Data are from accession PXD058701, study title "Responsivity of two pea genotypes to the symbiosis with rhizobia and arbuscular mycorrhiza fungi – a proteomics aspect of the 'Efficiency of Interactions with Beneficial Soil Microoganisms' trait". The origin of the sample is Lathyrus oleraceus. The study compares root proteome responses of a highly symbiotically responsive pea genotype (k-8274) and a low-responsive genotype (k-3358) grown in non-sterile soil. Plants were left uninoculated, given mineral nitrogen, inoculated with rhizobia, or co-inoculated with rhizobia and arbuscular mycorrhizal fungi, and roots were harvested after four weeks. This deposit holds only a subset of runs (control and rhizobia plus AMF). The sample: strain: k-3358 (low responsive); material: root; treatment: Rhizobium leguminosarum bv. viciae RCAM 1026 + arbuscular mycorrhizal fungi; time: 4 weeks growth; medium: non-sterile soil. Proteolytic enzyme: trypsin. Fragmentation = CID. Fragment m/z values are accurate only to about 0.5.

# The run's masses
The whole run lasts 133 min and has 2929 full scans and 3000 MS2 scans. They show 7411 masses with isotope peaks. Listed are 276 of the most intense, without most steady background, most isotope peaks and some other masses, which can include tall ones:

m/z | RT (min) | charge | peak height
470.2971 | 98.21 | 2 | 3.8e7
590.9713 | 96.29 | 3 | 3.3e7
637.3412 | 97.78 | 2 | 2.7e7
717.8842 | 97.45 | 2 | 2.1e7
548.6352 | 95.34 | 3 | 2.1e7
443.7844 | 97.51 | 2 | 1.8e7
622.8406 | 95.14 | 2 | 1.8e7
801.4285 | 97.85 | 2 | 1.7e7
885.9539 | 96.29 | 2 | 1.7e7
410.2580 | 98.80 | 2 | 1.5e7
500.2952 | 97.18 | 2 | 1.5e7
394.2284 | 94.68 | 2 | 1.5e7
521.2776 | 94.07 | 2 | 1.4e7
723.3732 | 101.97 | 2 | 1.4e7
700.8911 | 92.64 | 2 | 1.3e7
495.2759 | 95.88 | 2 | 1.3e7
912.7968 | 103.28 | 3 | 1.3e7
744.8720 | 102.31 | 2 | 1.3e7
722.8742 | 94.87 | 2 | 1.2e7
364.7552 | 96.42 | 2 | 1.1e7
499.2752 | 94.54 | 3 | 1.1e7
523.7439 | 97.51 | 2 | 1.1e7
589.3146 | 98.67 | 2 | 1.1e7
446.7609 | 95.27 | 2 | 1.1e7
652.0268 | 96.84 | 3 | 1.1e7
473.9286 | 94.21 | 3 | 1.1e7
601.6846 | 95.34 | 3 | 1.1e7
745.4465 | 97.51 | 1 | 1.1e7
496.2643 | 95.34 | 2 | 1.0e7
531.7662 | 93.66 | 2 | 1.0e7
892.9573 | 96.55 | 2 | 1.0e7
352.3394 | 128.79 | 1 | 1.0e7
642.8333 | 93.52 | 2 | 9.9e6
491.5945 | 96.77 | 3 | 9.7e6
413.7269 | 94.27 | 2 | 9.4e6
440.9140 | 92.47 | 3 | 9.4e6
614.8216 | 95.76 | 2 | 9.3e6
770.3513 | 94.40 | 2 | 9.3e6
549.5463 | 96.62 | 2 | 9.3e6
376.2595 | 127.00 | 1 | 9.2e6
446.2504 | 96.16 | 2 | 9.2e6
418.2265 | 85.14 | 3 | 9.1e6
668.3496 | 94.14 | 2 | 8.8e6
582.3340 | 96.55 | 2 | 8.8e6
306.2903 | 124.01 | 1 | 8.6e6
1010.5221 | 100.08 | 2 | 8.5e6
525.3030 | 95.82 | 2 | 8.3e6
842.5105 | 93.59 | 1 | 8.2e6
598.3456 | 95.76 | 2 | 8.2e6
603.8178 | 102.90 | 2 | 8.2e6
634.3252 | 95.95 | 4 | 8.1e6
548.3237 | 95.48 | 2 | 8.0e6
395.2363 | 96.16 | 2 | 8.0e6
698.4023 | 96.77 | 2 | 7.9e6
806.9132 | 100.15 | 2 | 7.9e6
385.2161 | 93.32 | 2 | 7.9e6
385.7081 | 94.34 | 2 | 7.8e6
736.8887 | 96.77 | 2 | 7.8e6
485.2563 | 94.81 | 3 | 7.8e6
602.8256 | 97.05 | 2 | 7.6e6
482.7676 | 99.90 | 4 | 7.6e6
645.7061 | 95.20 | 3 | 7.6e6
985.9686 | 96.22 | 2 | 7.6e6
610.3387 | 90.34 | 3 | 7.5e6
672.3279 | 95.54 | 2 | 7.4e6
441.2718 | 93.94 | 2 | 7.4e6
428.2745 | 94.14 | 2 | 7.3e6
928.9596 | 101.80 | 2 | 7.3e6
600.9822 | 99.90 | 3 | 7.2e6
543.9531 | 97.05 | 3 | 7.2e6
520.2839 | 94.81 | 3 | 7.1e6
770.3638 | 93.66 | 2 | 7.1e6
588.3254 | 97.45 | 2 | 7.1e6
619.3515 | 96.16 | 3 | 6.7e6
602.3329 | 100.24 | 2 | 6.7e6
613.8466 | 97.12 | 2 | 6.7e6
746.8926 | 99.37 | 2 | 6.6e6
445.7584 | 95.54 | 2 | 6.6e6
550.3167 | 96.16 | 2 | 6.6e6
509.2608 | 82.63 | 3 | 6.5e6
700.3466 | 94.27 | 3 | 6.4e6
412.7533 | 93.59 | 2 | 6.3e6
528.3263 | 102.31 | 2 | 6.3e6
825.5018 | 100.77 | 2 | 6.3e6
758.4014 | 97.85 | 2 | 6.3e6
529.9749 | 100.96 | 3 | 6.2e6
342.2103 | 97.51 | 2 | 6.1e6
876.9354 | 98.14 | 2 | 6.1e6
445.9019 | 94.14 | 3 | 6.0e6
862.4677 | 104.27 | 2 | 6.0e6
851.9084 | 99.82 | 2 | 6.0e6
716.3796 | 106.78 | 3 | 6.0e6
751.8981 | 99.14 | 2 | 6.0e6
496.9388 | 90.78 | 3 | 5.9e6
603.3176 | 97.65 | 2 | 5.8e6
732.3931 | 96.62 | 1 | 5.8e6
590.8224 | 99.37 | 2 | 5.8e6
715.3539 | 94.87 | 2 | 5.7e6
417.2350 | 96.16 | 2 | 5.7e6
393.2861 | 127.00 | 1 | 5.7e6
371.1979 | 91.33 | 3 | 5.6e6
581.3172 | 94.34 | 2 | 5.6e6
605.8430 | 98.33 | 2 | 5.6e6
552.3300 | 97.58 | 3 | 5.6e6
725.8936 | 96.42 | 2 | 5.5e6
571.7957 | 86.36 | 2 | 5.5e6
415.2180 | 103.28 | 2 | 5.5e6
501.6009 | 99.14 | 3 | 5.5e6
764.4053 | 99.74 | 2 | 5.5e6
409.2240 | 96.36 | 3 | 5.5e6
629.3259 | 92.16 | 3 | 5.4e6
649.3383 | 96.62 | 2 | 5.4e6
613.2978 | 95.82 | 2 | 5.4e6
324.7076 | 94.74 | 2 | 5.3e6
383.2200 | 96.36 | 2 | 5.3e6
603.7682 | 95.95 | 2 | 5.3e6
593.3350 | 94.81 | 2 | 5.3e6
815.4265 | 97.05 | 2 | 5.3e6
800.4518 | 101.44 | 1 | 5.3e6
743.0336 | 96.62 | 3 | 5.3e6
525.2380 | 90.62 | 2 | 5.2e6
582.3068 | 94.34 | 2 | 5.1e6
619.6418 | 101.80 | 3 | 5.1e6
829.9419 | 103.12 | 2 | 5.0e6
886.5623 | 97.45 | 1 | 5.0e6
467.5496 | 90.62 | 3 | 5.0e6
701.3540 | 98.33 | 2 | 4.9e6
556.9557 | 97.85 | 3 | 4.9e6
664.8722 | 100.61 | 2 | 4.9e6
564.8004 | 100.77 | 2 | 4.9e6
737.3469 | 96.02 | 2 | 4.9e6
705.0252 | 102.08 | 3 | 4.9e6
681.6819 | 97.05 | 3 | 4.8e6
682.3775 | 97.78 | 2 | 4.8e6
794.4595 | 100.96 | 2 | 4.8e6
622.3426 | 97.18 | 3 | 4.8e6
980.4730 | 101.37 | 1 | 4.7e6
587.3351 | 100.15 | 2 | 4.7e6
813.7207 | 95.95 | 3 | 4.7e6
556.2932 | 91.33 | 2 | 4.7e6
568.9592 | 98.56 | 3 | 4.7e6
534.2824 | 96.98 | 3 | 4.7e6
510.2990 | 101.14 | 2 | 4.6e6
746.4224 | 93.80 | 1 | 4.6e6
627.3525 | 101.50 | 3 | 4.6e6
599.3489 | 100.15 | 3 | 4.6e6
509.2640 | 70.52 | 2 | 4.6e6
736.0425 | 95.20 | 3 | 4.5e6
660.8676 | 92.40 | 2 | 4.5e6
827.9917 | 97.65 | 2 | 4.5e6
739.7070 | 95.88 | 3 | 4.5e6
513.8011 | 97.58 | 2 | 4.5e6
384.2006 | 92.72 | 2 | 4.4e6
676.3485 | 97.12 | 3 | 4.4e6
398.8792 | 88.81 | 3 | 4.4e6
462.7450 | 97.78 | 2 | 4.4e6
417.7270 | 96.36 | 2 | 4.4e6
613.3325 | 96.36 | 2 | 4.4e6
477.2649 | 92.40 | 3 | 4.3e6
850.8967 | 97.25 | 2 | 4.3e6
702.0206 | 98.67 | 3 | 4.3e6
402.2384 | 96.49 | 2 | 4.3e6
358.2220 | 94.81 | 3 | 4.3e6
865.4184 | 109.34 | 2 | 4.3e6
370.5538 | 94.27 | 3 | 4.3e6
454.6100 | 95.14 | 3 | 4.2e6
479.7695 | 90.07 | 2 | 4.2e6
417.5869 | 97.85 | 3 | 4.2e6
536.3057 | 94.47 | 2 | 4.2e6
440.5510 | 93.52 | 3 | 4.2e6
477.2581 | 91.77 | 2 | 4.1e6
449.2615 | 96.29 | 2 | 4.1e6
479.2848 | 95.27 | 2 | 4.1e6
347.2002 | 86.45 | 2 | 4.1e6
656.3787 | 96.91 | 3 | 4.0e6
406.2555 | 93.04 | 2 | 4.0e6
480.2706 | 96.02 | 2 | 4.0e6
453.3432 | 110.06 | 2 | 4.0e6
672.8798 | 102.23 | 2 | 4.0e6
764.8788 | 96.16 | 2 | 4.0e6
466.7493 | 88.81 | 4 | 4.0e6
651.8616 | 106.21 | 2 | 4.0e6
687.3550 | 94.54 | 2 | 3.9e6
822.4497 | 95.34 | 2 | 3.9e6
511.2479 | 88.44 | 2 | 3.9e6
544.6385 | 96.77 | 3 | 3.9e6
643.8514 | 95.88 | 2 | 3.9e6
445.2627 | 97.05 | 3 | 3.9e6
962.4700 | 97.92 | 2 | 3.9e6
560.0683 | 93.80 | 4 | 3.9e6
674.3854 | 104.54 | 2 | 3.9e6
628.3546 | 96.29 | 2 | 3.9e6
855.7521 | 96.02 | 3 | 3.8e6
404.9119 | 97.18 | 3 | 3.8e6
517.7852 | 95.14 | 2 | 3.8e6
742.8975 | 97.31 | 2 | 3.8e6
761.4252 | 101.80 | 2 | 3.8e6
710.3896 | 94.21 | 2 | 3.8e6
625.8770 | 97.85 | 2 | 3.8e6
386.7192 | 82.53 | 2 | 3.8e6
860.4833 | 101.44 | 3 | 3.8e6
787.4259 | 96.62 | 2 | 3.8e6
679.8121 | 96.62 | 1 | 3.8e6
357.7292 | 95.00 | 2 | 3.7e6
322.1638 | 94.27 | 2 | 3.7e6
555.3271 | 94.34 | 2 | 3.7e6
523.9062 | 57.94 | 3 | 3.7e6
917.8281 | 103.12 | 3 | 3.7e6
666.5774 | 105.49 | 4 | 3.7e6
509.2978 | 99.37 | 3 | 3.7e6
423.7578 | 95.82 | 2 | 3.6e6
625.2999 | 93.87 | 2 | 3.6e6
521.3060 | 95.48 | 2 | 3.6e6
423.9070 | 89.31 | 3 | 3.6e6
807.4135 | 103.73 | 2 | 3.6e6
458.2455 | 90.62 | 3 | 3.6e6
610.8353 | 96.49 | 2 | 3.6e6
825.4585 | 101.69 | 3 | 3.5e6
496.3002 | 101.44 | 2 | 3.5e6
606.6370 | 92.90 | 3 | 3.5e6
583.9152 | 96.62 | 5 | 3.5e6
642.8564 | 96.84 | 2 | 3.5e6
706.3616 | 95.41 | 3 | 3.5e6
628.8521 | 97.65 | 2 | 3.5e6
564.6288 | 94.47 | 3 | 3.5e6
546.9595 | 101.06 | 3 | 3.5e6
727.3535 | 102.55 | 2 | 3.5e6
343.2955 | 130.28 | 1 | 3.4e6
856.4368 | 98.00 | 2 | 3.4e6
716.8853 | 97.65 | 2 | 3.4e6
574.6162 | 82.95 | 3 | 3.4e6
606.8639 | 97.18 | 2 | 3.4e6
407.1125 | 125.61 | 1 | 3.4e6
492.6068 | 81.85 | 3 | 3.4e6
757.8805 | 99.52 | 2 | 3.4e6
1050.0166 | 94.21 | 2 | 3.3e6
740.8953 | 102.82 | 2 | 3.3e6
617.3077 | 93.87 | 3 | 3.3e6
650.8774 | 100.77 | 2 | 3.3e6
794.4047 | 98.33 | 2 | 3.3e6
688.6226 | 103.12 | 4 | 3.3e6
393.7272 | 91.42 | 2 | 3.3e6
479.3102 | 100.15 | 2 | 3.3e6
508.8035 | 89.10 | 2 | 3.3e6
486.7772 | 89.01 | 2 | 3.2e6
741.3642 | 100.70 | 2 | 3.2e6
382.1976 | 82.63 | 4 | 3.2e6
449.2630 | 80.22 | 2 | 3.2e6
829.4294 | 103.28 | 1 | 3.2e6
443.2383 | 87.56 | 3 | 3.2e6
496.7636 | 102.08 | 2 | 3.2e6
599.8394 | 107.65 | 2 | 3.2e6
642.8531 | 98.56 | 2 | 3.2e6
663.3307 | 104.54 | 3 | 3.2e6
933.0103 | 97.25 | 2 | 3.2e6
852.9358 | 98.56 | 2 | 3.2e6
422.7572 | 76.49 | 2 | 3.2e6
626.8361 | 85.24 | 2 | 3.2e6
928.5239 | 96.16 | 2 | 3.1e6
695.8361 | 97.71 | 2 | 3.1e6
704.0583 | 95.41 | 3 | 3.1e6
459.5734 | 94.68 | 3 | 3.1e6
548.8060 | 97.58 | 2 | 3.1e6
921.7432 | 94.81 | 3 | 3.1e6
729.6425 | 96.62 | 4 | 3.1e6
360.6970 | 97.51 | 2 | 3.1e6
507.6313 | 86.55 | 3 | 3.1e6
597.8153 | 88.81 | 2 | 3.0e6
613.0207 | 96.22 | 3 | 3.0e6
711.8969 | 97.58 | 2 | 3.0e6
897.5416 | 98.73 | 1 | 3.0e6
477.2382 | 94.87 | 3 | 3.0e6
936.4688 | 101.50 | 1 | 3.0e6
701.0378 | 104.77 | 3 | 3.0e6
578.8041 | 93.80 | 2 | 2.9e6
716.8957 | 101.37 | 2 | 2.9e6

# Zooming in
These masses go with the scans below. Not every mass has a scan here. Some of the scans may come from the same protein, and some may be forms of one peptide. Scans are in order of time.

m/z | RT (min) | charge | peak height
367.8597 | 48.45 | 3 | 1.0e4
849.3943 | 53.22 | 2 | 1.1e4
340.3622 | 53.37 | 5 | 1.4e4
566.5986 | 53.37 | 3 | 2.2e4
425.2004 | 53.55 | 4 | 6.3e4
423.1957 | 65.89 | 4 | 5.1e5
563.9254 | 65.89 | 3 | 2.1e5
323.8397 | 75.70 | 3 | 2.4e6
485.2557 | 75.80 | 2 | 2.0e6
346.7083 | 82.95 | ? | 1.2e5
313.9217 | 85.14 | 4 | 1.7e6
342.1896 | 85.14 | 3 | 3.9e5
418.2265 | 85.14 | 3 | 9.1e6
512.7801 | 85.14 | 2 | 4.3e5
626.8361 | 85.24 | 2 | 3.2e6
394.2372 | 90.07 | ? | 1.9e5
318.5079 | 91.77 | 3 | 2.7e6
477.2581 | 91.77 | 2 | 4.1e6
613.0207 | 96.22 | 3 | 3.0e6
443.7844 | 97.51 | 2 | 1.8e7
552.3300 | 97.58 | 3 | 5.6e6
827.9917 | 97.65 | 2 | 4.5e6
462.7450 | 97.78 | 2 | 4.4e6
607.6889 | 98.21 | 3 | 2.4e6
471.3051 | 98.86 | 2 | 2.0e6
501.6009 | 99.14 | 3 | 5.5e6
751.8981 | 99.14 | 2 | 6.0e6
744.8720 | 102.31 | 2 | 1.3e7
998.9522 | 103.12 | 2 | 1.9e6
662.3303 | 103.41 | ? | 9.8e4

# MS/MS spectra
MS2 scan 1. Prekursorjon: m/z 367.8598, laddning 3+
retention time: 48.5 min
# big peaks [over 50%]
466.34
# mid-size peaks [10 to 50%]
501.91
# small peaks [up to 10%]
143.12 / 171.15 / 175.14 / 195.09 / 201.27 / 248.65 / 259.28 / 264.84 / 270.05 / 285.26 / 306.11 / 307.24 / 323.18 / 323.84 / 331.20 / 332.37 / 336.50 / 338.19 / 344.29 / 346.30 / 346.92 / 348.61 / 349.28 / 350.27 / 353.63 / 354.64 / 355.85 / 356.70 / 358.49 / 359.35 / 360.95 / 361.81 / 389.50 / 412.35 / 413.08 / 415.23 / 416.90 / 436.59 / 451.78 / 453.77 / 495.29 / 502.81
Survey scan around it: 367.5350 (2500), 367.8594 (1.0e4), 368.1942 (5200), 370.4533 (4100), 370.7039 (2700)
Peak assignments: 323.84: y(5)++, 359.35: y(6)++, 416.90: y(7)++, 466.34: y(8)++, 501.91: y(9)++, 171.15: b(2), 143.12: a(2)
Candidate: VAVDAEEGRR
Conf.: 99%
From: Importin subunit alpha (KIW84_064111, A0A9D5A8N7)

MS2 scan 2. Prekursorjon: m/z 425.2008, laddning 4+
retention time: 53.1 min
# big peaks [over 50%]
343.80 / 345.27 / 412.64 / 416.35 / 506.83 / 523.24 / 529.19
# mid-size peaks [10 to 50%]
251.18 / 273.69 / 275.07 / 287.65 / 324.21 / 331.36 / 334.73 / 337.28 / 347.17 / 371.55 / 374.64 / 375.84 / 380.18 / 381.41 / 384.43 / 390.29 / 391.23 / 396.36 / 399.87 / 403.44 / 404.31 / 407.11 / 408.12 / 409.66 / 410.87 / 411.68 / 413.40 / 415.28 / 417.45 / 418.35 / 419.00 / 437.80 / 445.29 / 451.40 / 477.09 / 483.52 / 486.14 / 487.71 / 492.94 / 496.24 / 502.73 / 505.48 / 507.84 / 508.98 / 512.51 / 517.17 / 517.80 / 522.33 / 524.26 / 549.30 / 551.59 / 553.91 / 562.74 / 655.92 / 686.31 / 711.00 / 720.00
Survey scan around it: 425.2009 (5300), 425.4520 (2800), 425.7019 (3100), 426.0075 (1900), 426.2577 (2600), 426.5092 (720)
Peak assignments: 347.17: y(3), 549.30: y(5), 686.31: y(6), 343.80: y(6)++, 412.64: y(7)++, 505.48: y(8)++, 562.74: y(9)++, 655.92: y(11)++, 483.52: y(12)+++, 529.19: y(13)+++, 251.18: b(2), 445.29: b(4), 345.27: b(6)++, 506.83: b(8)++, 451.40: b(11)+++, 720.00: b(12)++
Candidate: IHHGEDWHHSDSIK
Conf.: 99%
From: a variant or close relative of Bet v I/Major latex protein domain-containing protein (KIW84_044650, A0A9D4XIB7)

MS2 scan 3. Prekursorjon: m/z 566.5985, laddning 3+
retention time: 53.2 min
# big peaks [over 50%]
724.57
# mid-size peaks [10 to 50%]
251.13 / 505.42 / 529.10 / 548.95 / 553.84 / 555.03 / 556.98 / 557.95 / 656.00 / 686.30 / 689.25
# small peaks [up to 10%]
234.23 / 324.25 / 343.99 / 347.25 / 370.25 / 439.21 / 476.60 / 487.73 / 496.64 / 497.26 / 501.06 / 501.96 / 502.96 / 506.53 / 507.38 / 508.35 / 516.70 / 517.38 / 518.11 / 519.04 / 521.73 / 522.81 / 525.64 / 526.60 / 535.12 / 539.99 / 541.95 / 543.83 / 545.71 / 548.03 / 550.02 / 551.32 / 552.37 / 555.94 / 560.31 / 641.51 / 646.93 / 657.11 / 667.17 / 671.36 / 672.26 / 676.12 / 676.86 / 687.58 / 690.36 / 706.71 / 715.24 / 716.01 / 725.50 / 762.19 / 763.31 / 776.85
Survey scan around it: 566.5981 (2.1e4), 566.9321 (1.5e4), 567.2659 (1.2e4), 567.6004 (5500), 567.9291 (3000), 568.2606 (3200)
Same neutral mass as scan 2, in a different charge state and at about the same time. Shared peaks include that scan's b(2), y(3), y(6), y(8)++, y(11)++ and y(13)+++.
Peak assignments: 347.25: y(3), 686.30: y(6), 505.42: y(8)++, 656.00: y(11)++, 724.57: y(12)++, 529.10: y(13)+++, 251.13: b(2), 689.25: b(6), 553.84: y(9)-H2O++, 715.24: y(12)-H2O++, 690.36: b(6) iso1
Candidate: IHHGEDWHHSDSIK
Conf.: 90%
From: a variant or close relative of Bet v I/Major latex protein domain-containing protein (KIW84_044650, A0A9D4XIB7)

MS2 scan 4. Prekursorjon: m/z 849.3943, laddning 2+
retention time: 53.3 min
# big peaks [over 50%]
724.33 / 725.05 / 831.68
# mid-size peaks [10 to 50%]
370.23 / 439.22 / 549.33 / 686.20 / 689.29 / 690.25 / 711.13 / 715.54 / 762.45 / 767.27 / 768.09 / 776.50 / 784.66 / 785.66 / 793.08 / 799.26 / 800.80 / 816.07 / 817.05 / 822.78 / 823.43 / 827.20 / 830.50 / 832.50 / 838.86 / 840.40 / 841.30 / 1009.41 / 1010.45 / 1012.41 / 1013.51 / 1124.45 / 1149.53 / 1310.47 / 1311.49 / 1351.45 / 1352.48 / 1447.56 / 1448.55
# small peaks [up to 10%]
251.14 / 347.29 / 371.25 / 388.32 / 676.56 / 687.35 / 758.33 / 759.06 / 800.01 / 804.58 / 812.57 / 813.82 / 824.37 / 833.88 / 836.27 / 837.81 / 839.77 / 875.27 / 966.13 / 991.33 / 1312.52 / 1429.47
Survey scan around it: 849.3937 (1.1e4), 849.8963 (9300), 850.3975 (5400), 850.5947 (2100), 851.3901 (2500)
The same neutral mass as scan 2, in a different charge state and at about the same time. Recurring here: that scan's b(2), y(3), y(5) and y(6).
Peak assignments: 347.29: y(3), 549.33: y(5), 686.20: y(6), 823.43: y(7), 1009.41: y(8), 1124.45: y(9), 1310.47: y(11), 1447.56: y(12), 724.33: y(12)++, 793.08: y(13)++, 251.14: b(2), 689.29: b(6), 875.27: b(7), 1012.41: b(8), 1149.53: b(9), 1351.45: b(11), 776.50: b(13)++, 991.33: y(8)-H2O, 370.23: b(3)-H2O, 840.40: prec-H2O++, 371.25: b(3)-H2O iso1, 687.35: y(6) iso1, 690.25: b(6) iso1, 824.37: y(7) iso1, 1010.45: y(8) iso1, 1013.51: b(8) iso1, 1311.49: y(11) iso1, 1352.48: b(11) iso1, 1448.55: y(12) iso1
Candidate: IHHGEDWHHSDSIK
Conf.: 99%
From: a variant or close relative of Bet v I/Major latex protein domain-containing protein (KIW84_044650, A0A9D4XIB7)

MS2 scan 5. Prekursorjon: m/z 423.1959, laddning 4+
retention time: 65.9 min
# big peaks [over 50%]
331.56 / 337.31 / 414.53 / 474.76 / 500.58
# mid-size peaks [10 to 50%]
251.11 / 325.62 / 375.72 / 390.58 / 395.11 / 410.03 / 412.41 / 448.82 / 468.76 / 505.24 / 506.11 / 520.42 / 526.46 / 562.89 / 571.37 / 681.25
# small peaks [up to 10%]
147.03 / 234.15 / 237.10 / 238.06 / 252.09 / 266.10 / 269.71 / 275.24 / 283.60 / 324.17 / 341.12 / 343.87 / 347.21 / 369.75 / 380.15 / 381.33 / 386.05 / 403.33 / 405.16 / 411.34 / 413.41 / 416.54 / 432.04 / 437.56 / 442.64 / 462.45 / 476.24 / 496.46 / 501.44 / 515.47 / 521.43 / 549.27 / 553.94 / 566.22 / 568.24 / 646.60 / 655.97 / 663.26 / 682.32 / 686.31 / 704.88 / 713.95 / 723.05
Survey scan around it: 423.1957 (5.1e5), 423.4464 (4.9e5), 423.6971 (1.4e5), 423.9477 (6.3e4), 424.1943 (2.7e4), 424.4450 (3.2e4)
Peak assignments: 147.03: y(1), 347.21: y(3), 549.27: y(5), 686.31: y(6), 412.41: y(7)++, 505.24: y(8)++, 337.31: y(8)+++, 562.89: y(9)++, 375.72: y(9)+++, 655.97: y(11)++, 526.46: y(13)+++, 251.11: b(2), 380.15: b(3), 566.22: b(5), 681.25: b(6), 571.37: b(9)++, 448.82: b(11)+++, 723.05: b(12)++, 515.47: b(13)+++, 713.95: b(12)-H2O++, 682.32: b(6) iso1
Candidate: LHEGEDWHHSDTVK
Conf.: 99%
From: Bet v I/Major latex protein domain-containing protein (KIW84_044650, A0A9D4XIB7)

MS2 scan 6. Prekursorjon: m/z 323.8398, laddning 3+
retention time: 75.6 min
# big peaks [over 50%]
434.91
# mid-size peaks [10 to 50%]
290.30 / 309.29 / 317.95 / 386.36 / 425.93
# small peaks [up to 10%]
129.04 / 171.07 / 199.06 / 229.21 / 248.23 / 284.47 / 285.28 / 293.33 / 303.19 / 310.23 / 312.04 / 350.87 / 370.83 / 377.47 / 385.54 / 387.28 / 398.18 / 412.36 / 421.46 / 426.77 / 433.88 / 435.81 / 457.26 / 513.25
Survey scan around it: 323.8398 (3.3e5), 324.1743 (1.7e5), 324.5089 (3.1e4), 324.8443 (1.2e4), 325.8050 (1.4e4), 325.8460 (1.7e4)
Peak assignments: 229.21: y(3)++, 293.33: y(4)++, 350.87: y(5)++, 386.36: y(6)++, 434.91: y(7)++, 290.30: y(7)+++, 199.06: b(2), 513.25: b(5), 425.93: y(7)-H2O++, 171.07: a(2), 317.95: prec-H2O+++
Candidate: TPADKFYK
Conf.: 99%
From: Bet v I/Major latex protein domain-containing protein (KIW84_044650, A0A9D4XIB7)

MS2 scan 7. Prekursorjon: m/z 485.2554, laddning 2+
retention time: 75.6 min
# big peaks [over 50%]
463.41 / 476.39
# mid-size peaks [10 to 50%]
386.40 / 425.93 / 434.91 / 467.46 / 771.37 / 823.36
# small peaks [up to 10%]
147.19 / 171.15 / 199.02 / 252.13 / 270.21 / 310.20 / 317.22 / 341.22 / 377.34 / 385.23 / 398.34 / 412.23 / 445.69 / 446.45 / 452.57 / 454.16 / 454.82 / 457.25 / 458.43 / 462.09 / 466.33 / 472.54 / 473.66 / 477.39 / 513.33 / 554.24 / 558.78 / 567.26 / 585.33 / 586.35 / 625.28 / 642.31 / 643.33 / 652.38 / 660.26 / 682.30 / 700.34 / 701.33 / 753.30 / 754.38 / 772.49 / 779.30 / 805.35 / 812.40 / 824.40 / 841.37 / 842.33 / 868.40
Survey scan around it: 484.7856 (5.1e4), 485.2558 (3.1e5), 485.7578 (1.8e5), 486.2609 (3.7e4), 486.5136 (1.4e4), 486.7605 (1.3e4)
Same neutral mass as scan 6, at another charge and at about the same time. The peaks in common include that scan's b(2), y(6)++ and y(7)++.
Peak assignments: 310.20: y(2), 457.25: y(3), 585.33: y(4), 700.34: y(5), 771.37: y(6), 386.40: y(6)++, 434.91: y(7)++, 199.02: b(2), 385.23: b(4), 660.26: b(6), 823.36: b(7), 567.26: y(4)-H2O, 682.30: y(5)-H2O, 753.30: y(6)-H2O, 425.93: y(7)-H2O++, 252.13: b(3)-H2O, 805.35: b(7)-H2O, 171.15: a(2), 476.39: prec-H2O++, 586.35: y(4) iso1, 701.33: y(5) iso1, 772.49: y(6) iso1, 824.40: b(7) iso1
Candidate: TPADKFYK
Conf.: 99%
From: Bet v I/Major latex protein domain-containing protein (KIW84_044650, A0A9D4XIB7)

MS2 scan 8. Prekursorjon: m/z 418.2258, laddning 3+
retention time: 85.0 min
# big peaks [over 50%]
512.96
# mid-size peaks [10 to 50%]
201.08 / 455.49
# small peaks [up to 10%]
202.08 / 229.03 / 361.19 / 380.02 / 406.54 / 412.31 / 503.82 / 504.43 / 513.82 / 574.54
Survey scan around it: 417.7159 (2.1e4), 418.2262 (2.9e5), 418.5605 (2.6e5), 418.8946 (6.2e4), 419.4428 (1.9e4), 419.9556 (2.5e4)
Peak assignments: 361.19: y(3), 455.49: y(8)++, 512.96: y(9)++, 380.02: y(10)+++, 229.03: b(2), 503.82: y(9)-H2O++, 201.08: a(2), 412.31: prec-H2O+++
Candidate: DIDGHLLKGER
Conf.: 90%
From: Bet v I/Major latex protein domain-containing protein (KIW84_044650, A0A9D4XIB7)

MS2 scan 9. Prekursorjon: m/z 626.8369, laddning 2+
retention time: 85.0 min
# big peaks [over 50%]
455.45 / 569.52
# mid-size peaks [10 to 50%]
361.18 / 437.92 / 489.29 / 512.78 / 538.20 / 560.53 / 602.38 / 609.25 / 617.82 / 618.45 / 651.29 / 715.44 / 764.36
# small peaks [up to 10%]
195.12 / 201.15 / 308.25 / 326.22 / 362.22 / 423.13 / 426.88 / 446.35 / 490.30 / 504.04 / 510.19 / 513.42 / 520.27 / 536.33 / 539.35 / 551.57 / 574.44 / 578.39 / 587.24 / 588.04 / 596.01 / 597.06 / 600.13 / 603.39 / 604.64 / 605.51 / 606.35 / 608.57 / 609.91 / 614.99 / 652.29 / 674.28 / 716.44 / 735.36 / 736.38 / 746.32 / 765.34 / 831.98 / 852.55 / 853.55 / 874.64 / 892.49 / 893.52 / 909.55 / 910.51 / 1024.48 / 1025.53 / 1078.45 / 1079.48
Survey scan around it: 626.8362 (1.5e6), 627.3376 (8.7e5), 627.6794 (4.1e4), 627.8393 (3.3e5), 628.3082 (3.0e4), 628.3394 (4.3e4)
Same neutral mass as scan 8, in a different charge state and at about the same time. Recurring here: that scan's y(3), y(8)++ and y(9)++.
Peak assignments: 361.18: y(3), 489.29: y(4), 602.38: y(5), 715.44: y(6), 852.55: y(7), 426.88: y(7)++, 909.55: y(8), 455.45: y(8)++, 1024.48: y(9), 512.78: y(9)++, 569.52: y(10)++, 538.20: b(5), 651.29: b(6), 764.36: b(7), 1078.45: b(10), 560.53: y(10)-H2O++, 746.32: b(7)-H2O, 437.92: b(8)-H2O++, 201.15: a(2), 510.19: a(5), 617.82: prec-H2O++, 362.22: y(3) iso1, 490.30: y(4) iso1, 539.35: b(5) iso1, 603.39: y(5) iso1, 652.29: b(6) iso1, 716.44: y(6) iso1, 765.34: b(7) iso1, 853.55: y(7) iso1, 910.51: y(8) iso1, 1025.53: y(9) iso1, 1079.48: b(10) iso1
Candidate: DIDGHLLKGER
Conf.: 99%
From: Bet v I/Major latex protein domain-containing protein (KIW84_044650, A0A9D4XIB7)

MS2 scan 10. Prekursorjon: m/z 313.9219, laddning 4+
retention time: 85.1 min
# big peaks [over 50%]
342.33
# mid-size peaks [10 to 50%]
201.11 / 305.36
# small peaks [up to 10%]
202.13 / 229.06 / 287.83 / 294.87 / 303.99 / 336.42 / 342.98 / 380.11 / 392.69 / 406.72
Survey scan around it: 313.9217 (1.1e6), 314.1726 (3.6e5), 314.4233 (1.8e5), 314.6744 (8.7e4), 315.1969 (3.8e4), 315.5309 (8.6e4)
Peak assignments: 342.33: y(9)+++, 229.06: b(2), 201.11: a(2) or b(4)++
Candidate: DIDGHLLKGER
Conf.: 90%
From: Bet v I/Major latex protein domain-containing protein (KIW84_044650, A0A9D4XIB7)

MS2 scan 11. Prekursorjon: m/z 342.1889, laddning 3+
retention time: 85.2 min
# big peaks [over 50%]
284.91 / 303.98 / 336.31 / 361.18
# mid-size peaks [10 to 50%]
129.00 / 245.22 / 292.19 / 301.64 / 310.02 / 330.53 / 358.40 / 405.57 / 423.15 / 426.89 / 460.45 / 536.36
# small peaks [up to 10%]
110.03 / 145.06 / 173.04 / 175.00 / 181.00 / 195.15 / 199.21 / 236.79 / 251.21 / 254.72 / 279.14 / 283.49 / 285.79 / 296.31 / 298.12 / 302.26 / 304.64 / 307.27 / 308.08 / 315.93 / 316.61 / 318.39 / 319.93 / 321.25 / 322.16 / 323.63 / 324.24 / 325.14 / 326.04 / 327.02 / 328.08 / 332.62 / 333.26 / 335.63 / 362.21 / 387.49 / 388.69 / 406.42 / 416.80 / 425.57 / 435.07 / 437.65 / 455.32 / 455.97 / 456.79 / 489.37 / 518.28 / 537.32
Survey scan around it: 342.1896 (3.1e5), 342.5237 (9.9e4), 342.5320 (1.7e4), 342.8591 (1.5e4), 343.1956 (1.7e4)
Against scan 9, this peptide measures about 228.11 Da lighter. Shared peaks include that scan's y(3), y(4) and y(7)++. Shifted by that mass: scan 9's b(5) to 310.02 (b(3) here), b(6) to 423.15 (b(4) here), b(7) to 536.36 (b(5) here).
Peak assignments: 175.00: y(1), 361.18: y(3), 489.37: y(4), 245.22: y(4)++, 301.64: y(5)++, 358.40: y(6)++, 426.89: y(7)++, 284.91: y(7)+++, 173.04: b(2), 310.02: b(3), 423.15: b(4), 536.36: b(5), 292.19: b(3)-H2O, 303.98: y(2) or y(8)+++, 336.31: prec-H2O+++, 110.03: imm H, 362.21: y(3) iso1, 537.32: b(5) iso1
Candidate: DGHLLKGER
Conf.: 99%
From: Bet v I/Major latex protein domain-containing protein (KIW84_044650, A0A9D4XIB7)

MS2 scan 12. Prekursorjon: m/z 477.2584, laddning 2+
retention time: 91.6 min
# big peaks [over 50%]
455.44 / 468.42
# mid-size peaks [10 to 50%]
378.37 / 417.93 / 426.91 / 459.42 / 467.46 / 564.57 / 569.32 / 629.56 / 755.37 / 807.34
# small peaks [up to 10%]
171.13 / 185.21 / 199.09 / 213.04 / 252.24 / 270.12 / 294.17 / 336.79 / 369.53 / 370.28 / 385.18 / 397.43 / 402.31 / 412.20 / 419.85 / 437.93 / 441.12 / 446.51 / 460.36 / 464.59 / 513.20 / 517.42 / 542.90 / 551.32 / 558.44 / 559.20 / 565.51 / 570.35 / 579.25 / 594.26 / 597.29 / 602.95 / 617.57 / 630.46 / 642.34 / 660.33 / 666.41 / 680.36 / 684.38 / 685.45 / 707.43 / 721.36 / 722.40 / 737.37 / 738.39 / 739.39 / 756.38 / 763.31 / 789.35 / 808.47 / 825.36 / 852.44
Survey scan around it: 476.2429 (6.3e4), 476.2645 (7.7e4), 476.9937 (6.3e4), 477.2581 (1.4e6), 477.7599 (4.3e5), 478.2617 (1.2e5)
Peak assignments: 294.17: y(2), 569.32: y(4), 684.38: y(5), 755.37: y(6), 378.37: y(6)++, 852.44: y(7), 426.91: y(7)++, 199.09: b(2), 270.12: b(3), 385.18: b(4), 513.20: b(5), 660.33: b(6), 807.34: b(7), 551.32: y(4)-H2O, 666.41: y(5)-H2O, 737.37: y(6)-H2O, 417.93: y(7)-H2O++, 642.34: b(6)-H2O, 789.35: b(7)-H2O, 171.13: a(2), 468.42: prec-H2O++, 570.35: y(4) iso1, 685.45: y(5) iso1, 756.38: y(6) iso1, 808.47: b(7) iso1
Candidate: TPADKFFK
Conf.: 99%
From: a variant or close relative of Bet v I/Major latex protein domain-containing protein (KIW84_044650, A0A9D4XIB7)

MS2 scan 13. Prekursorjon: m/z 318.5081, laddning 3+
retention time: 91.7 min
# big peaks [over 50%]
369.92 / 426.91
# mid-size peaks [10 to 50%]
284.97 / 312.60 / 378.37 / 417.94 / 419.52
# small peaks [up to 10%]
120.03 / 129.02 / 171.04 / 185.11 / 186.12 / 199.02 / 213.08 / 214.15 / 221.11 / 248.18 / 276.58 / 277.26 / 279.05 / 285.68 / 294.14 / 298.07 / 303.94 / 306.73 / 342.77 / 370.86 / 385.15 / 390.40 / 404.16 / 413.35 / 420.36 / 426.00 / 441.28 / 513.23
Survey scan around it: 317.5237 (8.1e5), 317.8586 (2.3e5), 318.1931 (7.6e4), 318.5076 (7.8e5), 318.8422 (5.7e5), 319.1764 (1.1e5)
Same neutral mass as scan 12, at another charge and at about the same time. Shared peaks include that scan's b(2), b(4), b(5), y(2), y(6)++ and y(7)++.
Peak assignments: 294.14: y(2), 441.28: y(3), 221.11: y(3)++, 378.37: y(6)++, 426.91: y(7)++, 199.02: b(2), 385.15: b(4), 513.23: b(5), 417.94: y(7)-H2O++, 171.04: a(2), 284.97: y(7)+++ or y(4)++, 312.60: prec-H2O+++
Candidate: TPADKFFK
Conf.: 99%
From: a variant or close relative of Bet v I/Major latex protein domain-containing protein (KIW84_044650, A0A9D4XIB7)

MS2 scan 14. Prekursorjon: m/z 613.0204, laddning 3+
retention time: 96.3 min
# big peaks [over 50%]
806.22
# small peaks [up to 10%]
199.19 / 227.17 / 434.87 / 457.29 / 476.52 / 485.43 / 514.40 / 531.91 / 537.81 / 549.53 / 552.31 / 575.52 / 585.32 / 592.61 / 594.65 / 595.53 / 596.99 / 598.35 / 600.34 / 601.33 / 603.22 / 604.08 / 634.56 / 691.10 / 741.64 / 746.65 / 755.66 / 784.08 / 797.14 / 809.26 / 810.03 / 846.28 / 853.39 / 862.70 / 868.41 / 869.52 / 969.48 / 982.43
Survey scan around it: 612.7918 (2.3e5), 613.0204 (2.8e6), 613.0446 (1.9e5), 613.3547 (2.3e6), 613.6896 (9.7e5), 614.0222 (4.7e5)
Peak assignments: 868.41: y(7), 634.56: y(11)++, 806.22: y(14)++, 537.81: y(14)+++, 862.70: y(15)++, 797.14: y(14)-H2O++, 199.19: a(2), 869.52: y(7) iso1
Candidate: LITELGIKTPADKFYK
Conf.: 99%
From: Bet v I/Major latex protein domain-containing protein (KIW84_044650, A0A9D4XIB7)

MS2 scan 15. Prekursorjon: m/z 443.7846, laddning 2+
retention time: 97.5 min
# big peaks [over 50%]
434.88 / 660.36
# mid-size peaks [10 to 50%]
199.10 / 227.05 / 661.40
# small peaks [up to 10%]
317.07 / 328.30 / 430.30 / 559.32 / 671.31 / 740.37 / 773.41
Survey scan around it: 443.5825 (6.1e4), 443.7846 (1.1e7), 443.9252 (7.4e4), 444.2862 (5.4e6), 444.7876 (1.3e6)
Peak assignments: 430.30: y(4), 559.32: y(5), 660.36: y(6), 227.05: b(2), 740.37: b(7), 199.10: a(2), 434.88: prec-H2O++, 661.40: y(6) iso1
Candidate: LITELGIK
Conf.: 85%
Also possible: IITELGIK (prob. 15%)
These differ only by I and L, which have the same mass.
From: Bet v I/Major latex protein domain-containing protein (KIW84_044650, A0A9D4XIB7)

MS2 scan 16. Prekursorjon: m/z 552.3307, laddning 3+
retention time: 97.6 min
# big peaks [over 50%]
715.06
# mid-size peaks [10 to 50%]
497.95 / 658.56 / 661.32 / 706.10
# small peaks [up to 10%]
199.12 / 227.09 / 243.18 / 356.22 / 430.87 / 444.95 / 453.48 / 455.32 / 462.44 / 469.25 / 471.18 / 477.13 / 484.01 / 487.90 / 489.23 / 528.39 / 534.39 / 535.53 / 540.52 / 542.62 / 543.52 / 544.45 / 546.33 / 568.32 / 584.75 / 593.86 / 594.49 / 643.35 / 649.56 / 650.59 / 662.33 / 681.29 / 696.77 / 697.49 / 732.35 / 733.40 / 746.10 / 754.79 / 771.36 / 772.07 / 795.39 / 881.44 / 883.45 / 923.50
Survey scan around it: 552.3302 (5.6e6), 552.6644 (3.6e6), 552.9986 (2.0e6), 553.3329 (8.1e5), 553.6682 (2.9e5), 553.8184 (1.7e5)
Peak assignments: 661.32: y(7), 732.35: y(8), 487.90: y(10)++, 544.45: y(11)++, 593.86: y(12)++, 658.56: y(13)++, 715.06: y(14)++, 227.09: b(2), 568.32: b(5), 681.29: b(6), 462.44: b(8)++, 497.95: b(9)++, 643.35: y(7)-H2O, 199.12: a(2), 662.33: y(7) iso1, 733.40: y(8) iso1
Candidate: LILEVINKADGTAAVK
Conf.: 99%
From: Bet v I/Major latex protein domain-containing protein (KIW84_044650, A0A9D4XIB7)

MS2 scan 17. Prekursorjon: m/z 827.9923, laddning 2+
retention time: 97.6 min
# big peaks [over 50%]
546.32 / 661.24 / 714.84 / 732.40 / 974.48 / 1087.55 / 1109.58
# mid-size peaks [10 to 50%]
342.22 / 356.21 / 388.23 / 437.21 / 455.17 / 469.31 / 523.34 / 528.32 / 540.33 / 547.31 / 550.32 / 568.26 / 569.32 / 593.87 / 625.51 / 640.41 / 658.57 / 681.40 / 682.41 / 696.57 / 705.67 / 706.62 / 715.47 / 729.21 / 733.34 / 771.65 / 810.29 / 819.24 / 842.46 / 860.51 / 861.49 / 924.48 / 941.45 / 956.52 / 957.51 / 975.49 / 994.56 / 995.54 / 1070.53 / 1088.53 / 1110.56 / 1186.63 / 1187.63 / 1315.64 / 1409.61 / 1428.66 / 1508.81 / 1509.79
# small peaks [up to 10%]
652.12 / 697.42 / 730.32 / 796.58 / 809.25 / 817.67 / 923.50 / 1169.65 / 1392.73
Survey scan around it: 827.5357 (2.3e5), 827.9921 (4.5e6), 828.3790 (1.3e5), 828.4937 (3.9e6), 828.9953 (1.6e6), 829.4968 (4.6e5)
The same neutral mass as scan 16, in a different charge state and at about the same time. Recurring here: scan 16's b(5), b(6), y(7), y(8), y(12)++, y(13)++ and y(14)++.
Peak assignments: 388.23: y(4), 546.32: y(6), 661.24: y(7), 732.40: y(8), 860.51: y(9), 974.48: y(10), 1087.55: y(11), 1186.63: y(12), 593.87: y(12)++, 1315.64: y(13), 658.57: y(13)++, 1428.66: y(14), 714.84: y(14)++, 771.65: y(15)++, 469.31: b(4), 568.26: b(5), 681.40: b(6), 923.50: b(8), 994.56: b(9), 1109.58: b(10), 1409.61: b(14), 1508.81: b(15), 528.32: y(6)-H2O, 842.46: y(9)-H2O, 1070.53: y(11)-NH3, 1169.65: y(12)-NH3, 550.32: b(5)-H2O, 1392.73: b(14)-NH3, 540.33: a(5), 819.24: prec-H2O++, 547.31: y(6) iso1, 569.32: b(5) iso1, 733.34: y(8) iso1, 861.49: y(9) iso1, 975.49: y(10) iso1, 995.54: b(9) iso1, 1088.53: y(11) iso1, 1110.56: b(10) iso1, 1187.63: y(12) iso1, 1509.79: b(15) iso1
Candidate: LILEVINKADGTAAVK
Conf.: 99%
From: Bet v I/Major latex protein domain-containing protein (KIW84_044650, A0A9D4XIB7)

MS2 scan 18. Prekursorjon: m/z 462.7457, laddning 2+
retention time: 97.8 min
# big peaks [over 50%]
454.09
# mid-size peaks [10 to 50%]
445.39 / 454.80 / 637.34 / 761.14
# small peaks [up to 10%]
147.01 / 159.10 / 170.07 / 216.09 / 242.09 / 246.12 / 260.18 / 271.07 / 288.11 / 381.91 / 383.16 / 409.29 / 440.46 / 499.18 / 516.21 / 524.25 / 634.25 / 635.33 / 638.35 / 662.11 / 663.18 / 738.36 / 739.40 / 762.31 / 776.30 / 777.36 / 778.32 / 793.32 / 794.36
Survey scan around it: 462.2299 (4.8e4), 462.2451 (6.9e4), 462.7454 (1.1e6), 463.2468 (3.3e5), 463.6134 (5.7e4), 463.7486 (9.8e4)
Peak assignments: 147.01: y(1), 246.12: y(2), 409.29: y(3), 524.25: y(4), 637.34: y(5), 738.36: y(6), 288.11: b(2), 516.21: b(4), 271.07: b(2)-NH3, 383.16: b(3)-H2O, 260.18: a(2), 454.09: prec-H2O++, 638.35: y(5) iso1, 739.40: y(6) iso1
Candidate: WTIDYVK
Conf.: 99%
From: Bet v I/Major latex protein domain-containing protein (KIW84_044650, A0A9D4XIB7)

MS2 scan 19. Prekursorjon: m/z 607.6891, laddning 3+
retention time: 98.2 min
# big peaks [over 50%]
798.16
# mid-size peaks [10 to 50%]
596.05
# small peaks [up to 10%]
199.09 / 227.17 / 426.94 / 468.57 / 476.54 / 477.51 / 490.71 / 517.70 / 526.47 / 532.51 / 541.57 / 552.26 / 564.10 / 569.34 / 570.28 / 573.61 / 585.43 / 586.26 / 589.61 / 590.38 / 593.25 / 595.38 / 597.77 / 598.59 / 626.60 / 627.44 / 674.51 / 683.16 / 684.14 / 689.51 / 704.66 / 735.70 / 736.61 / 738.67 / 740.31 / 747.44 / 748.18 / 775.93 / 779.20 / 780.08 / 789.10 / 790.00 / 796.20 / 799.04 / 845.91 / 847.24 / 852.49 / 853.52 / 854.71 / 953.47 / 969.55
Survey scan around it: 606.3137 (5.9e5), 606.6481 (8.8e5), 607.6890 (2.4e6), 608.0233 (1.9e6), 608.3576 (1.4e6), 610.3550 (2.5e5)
Peak assignments: 852.49: y(7), 426.94: y(7)++, 477.51: y(8)++, 626.60: y(11)++, 683.16: y(12)++, 747.44: y(13)++, 798.16: y(14)++, 854.71: y(15)++, 570.28: b(5), 789.10: y(14)-H2O++, 199.09: a(2), 853.52: y(7) iso1
Candidate: LITELGIKTPADKFFK
Conf.: 85%
Also possible: IITELGIKTPADKFFK (prob. 15%)
These differ only by I and L, which have the same mass.
From: a variant or close relative of Bet v I/Major latex protein domain-containing protein (KIW84_044650, A0A9D4XIB7)

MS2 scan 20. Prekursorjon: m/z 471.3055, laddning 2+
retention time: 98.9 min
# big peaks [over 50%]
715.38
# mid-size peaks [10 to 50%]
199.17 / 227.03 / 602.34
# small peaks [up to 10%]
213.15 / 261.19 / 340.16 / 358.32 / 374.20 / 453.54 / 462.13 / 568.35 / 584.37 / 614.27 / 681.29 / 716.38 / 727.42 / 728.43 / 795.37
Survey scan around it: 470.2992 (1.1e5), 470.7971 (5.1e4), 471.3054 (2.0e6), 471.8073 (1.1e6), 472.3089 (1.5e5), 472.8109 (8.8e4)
Compared with scan 17, the neutral mass is about 713.37 Da lighter. Recurring here: scan 17's b(5) and b(6). Shifted by that mass: scan 17's b(15) to 795.37 (b(7) here), y(10) to 261.19 (y(2) here), y(11) to 374.20 (y(3) here), y(13) to 602.34 (y(5) here), y(14) to 715.38 (y(6) here).
Peak assignments: 261.19: y(2), 374.20: y(3), 602.34: y(5), 715.38: y(6), 358.32: y(6)++, 227.03: b(2), 340.16: b(3), 568.35: b(5), 681.29: b(6), 795.37: b(7), 584.37: y(5)-H2O, 199.17: a(2), 462.13: prec-H2O++, 716.38: y(6) iso1
Candidate: LILEVINK
Conf.: 98%
From: Bet v I/Major latex protein domain-containing protein (KIW84_044650, A0A9D4XIB7)

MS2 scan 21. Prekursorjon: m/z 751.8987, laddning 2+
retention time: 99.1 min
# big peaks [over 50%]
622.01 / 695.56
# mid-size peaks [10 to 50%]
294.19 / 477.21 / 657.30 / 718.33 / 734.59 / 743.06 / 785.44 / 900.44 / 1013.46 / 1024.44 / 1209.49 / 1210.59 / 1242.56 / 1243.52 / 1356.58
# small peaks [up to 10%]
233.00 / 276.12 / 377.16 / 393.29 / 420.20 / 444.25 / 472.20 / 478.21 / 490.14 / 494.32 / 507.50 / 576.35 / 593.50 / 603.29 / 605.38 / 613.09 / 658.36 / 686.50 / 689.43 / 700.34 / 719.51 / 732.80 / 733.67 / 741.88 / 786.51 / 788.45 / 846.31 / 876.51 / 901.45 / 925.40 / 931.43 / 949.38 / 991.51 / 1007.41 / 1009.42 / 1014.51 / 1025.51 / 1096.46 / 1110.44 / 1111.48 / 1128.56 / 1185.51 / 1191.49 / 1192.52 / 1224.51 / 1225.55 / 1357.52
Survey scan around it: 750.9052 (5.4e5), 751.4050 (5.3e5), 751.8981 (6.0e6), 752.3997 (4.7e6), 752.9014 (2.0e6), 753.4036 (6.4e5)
Peak assignments: 294.19: y(2), 494.32: y(4), 657.30: y(5), 785.44: y(6), 900.44: y(7), 1013.46: y(8), 1128.56: y(9), 1185.51: y(10), 593.50: y(10)++, 1242.56: y(11), 622.01: y(11)++, 695.56: y(12)++, 490.14: b(5), 603.29: b(6), 718.33: b(7), 846.31: b(8), 1009.42: b(9), 1209.49: b(11), 1356.58: b(12), 276.12: y(2)-H2O, 477.21: y(4)-NH3, 1224.51: y(11)-H2O, 472.20: b(5)-H2O, 700.34: b(7)-H2O, 991.51: b(9)-H2O, 1191.49: b(11)-H2O, 743.06: prec-H2O++, 478.21: y(4)-NH3 iso1, 658.36: y(5) iso1, 719.51: b(7) iso1, 786.51: y(6) iso1, 901.45: y(7) iso1, 1014.51: y(8) iso1, 1210.59: b(11) iso1, 1243.52: y(11) iso1, 1357.52: b(12) iso1
Candidate: LFGGDIDKYTVFK
Conf.: 99%
From: a variant or close relative of Bet v I/Major latex protein domain-containing protein (KIW84_044650, A0A9D4XIB7)

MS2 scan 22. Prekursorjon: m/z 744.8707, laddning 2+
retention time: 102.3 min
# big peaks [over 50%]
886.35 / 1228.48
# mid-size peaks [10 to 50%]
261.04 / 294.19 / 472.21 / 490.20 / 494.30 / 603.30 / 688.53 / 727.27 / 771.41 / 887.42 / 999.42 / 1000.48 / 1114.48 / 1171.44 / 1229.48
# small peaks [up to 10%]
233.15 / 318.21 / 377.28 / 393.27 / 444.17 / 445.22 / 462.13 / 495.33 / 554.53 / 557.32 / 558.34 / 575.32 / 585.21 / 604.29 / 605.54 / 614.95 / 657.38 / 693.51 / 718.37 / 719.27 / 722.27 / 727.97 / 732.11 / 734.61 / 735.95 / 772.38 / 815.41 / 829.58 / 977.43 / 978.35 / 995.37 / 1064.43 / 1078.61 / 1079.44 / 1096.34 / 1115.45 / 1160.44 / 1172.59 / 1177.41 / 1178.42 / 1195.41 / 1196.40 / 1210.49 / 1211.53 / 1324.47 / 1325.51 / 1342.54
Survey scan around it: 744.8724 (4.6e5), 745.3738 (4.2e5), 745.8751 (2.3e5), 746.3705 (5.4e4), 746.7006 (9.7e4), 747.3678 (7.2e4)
Peak assignments: 294.19: y(2), 393.27: y(3), 494.30: y(4), 657.38: y(5), 771.41: y(6), 886.35: y(7), 999.42: y(8), 1114.48: y(9), 1171.44: y(10), 1228.48: y(11), 614.95: y(11)++, 688.53: y(12)++, 261.04: b(2), 318.21: b(3), 490.20: b(5), 603.30: b(6), 718.37: b(7), 995.37: b(9), 1195.41: b(11), 1342.54: b(12), 1210.49: y(11)-H2O, 472.21: b(5)-H2O, 585.21: b(6)-H2O, 815.41: b(8)-NH3, 977.43: b(9)-H2O, 978.35: b(9)-NH3, 1079.44: b(10)-NH3, 1177.41: b(11)-H2O, 1325.51: b(12)-NH3, 233.15: a(2), 462.13: a(5), 575.32: a(6), 735.95: prec-H2O++, 495.33: y(4) iso1, 604.29: b(6) iso1, 719.27: b(7) iso1, 772.38: y(6) iso1, 887.42: y(7) iso1, 1000.48: y(8) iso1, 1115.45: y(9) iso1, 1172.59: y(10) iso1, 1196.40: b(11) iso1, 1229.48: y(11) iso1
Candidate: LFGGDIDNYTVFK
Conf.: 99%
From: Bet v I/Major latex protein domain-containing protein (KIW84_044650, A0A9D4XIB7)

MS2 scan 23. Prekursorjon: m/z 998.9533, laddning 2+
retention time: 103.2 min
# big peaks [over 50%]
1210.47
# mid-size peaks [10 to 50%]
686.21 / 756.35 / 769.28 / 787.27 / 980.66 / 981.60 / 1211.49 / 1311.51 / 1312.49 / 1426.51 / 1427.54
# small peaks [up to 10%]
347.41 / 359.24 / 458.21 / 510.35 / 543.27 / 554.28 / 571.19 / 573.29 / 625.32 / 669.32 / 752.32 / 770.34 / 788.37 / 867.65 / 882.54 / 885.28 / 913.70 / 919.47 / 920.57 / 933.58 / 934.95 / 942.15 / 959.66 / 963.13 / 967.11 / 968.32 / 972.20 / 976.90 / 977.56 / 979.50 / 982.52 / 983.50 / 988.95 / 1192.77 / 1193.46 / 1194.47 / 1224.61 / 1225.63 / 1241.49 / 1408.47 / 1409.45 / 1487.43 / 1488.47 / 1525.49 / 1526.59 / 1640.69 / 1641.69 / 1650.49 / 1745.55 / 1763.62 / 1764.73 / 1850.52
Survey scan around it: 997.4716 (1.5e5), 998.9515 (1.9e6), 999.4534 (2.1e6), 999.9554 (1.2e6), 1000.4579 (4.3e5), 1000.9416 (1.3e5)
Peak assignments: 510.35: y(4), 625.32: y(5), 756.35: y(6), 1210.47: y(10), 1311.51: y(11), 1426.51: y(12), 1525.49: y(13), 1640.69: y(14), 885.28: y(15)++, 571.19: b(5), 686.21: b(6), 787.27: b(7), 1241.49: b(11), 1487.43: b(13), 1650.49: b(14), 1763.62: b(15), 1193.46: y(10)-NH3, 1408.47: y(12)-H2O, 554.28: b(5)-NH3, 669.32: b(6)-NH3, 769.28: b(7)-H2O, 543.27: a(5), 788.37: b(7) iso1, 1194.47: y(10)-NH3 iso1, 1211.49: y(10) iso1, 1312.49: y(11) iso1, 1427.54: y(12) iso1, 1488.47: b(13) iso1, 1526.59: y(13) iso1, 1641.69: y(14) iso1, 1764.73: b(15) iso1
Candidate: INEDVDTPNGWMDYLSK
Conf.: 99%
From: Bet v I/Major latex protein domain-containing protein (KIW84_044650, A0A9D4XIB7)

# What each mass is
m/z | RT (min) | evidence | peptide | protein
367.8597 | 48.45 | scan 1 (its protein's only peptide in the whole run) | VAVDAEEGRR | Importin subunit alpha (A0A9D5A8N7) (rests on one peptide)
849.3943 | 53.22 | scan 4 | IHHGEDWHHSDSIK | a variant or close relative of Bet v I/Major latex protein domain-containing protein (A0A9D4XIB7)
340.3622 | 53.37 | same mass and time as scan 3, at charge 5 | IHHGEDWHHSDSIK | a variant or close relative of Bet v I/Major latex protein domain-containing protein (A0A9D4XIB7)
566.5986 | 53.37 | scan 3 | IHHGEDWHHSDSIK | a variant or close relative of Bet v I/Major latex protein domain-containing protein (A0A9D4XIB7)
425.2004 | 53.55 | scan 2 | IHHGEDWHHSDSIK | a variant or close relative of Bet v I/Major latex protein domain-containing protein (A0A9D4XIB7)
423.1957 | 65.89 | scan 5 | LHEGEDWHHSDTVK | Bet v I/Major latex protein domain-containing protein (A0A9D4XIB7)
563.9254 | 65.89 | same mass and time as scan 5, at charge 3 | LHEGEDWHHSDTVK | Bet v I/Major latex protein domain-containing protein (A0A9D4XIB7)
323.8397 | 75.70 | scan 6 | TPADKFYK | Bet v I/Major latex protein domain-containing protein (A0A9D4XIB7)
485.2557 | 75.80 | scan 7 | TPADKFYK | Bet v I/Major latex protein domain-containing protein (A0A9D4XIB7)
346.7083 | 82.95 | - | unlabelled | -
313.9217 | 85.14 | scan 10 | DIDGHLLKGER | Bet v I/Major latex protein domain-containing protein (A0A9D4XIB7)
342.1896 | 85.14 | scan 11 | DGHLLKGER | Bet v I/Major latex protein domain-containing protein (A0A9D4XIB7)
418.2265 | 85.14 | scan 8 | DIDGHLLKGER | Bet v I/Major latex protein domain-containing protein (A0A9D4XIB7)
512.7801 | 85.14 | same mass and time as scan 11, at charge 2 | DGHLLKGER | Bet v I/Major latex protein domain-containing protein (A0A9D4XIB7)
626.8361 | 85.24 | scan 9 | DIDGHLLKGER | Bet v I/Major latex protein domain-containing protein (A0A9D4XIB7)
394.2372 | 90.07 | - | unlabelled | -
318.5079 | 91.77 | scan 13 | TPADKFFK | a variant or close relative of Bet v I/Major latex protein domain-containing protein (A0A9D4XIB7)
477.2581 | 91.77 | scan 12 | TPADKFFK | a variant or close relative of Bet v I/Major latex protein domain-containing protein (A0A9D4XIB7)
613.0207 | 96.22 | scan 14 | LITELGIKTPADKFYK | Bet v I/Major latex protein domain-containing protein (A0A9D4XIB7)
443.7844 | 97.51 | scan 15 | LITELGIK | Bet v I/Major latex protein domain-containing protein (A0A9D4XIB7)
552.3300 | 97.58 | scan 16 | LILEVINKADGTAAVK | Bet v I/Major latex protein domain-containing protein (A0A9D4XIB7)
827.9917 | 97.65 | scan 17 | LILEVINKADGTAAVK | Bet v I/Major latex protein domain-containing protein (A0A9D4XIB7)
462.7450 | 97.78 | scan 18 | WTIDYVK | Bet v I/Major latex protein domain-containing protein (A0A9D4XIB7)
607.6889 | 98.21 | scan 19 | LITELGIKTPADKFFK | a variant or close relative of Bet v I/Major latex protein domain-containing protein (A0A9D4XIB7)
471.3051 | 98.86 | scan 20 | LILEVINK | Bet v I/Major latex protein domain-containing protein (A0A9D4XIB7)
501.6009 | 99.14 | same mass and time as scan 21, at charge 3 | LFGGDIDKYTVFK | a variant or close relative of Bet v I/Major latex protein domain-containing protein (A0A9D4XIB7)
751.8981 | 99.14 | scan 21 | LFGGDIDKYTVFK | a variant or close relative of Bet v I/Major latex protein domain-containing protein (A0A9D4XIB7)
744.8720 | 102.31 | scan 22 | LFGGDIDNYTVFK | Bet v I/Major latex protein domain-containing protein (A0A9D4XIB7)
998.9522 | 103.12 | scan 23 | INEDVDTPNGWMDYLSK | Bet v I/Major latex protein domain-containing protein (A0A9D4XIB7)
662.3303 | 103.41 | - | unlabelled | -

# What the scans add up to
- Scans 2, 3, 4, 5, 6, 7, 8, 9, 10, 11, 12, 13, 14, 15, 16, 17, 18, 19, 20, 21, 22 and 23: 15 peptides of Bet v I/Major latex protein domain-containing protein (KIW84_044650, A0A9D4XIB7) or of its close relatives.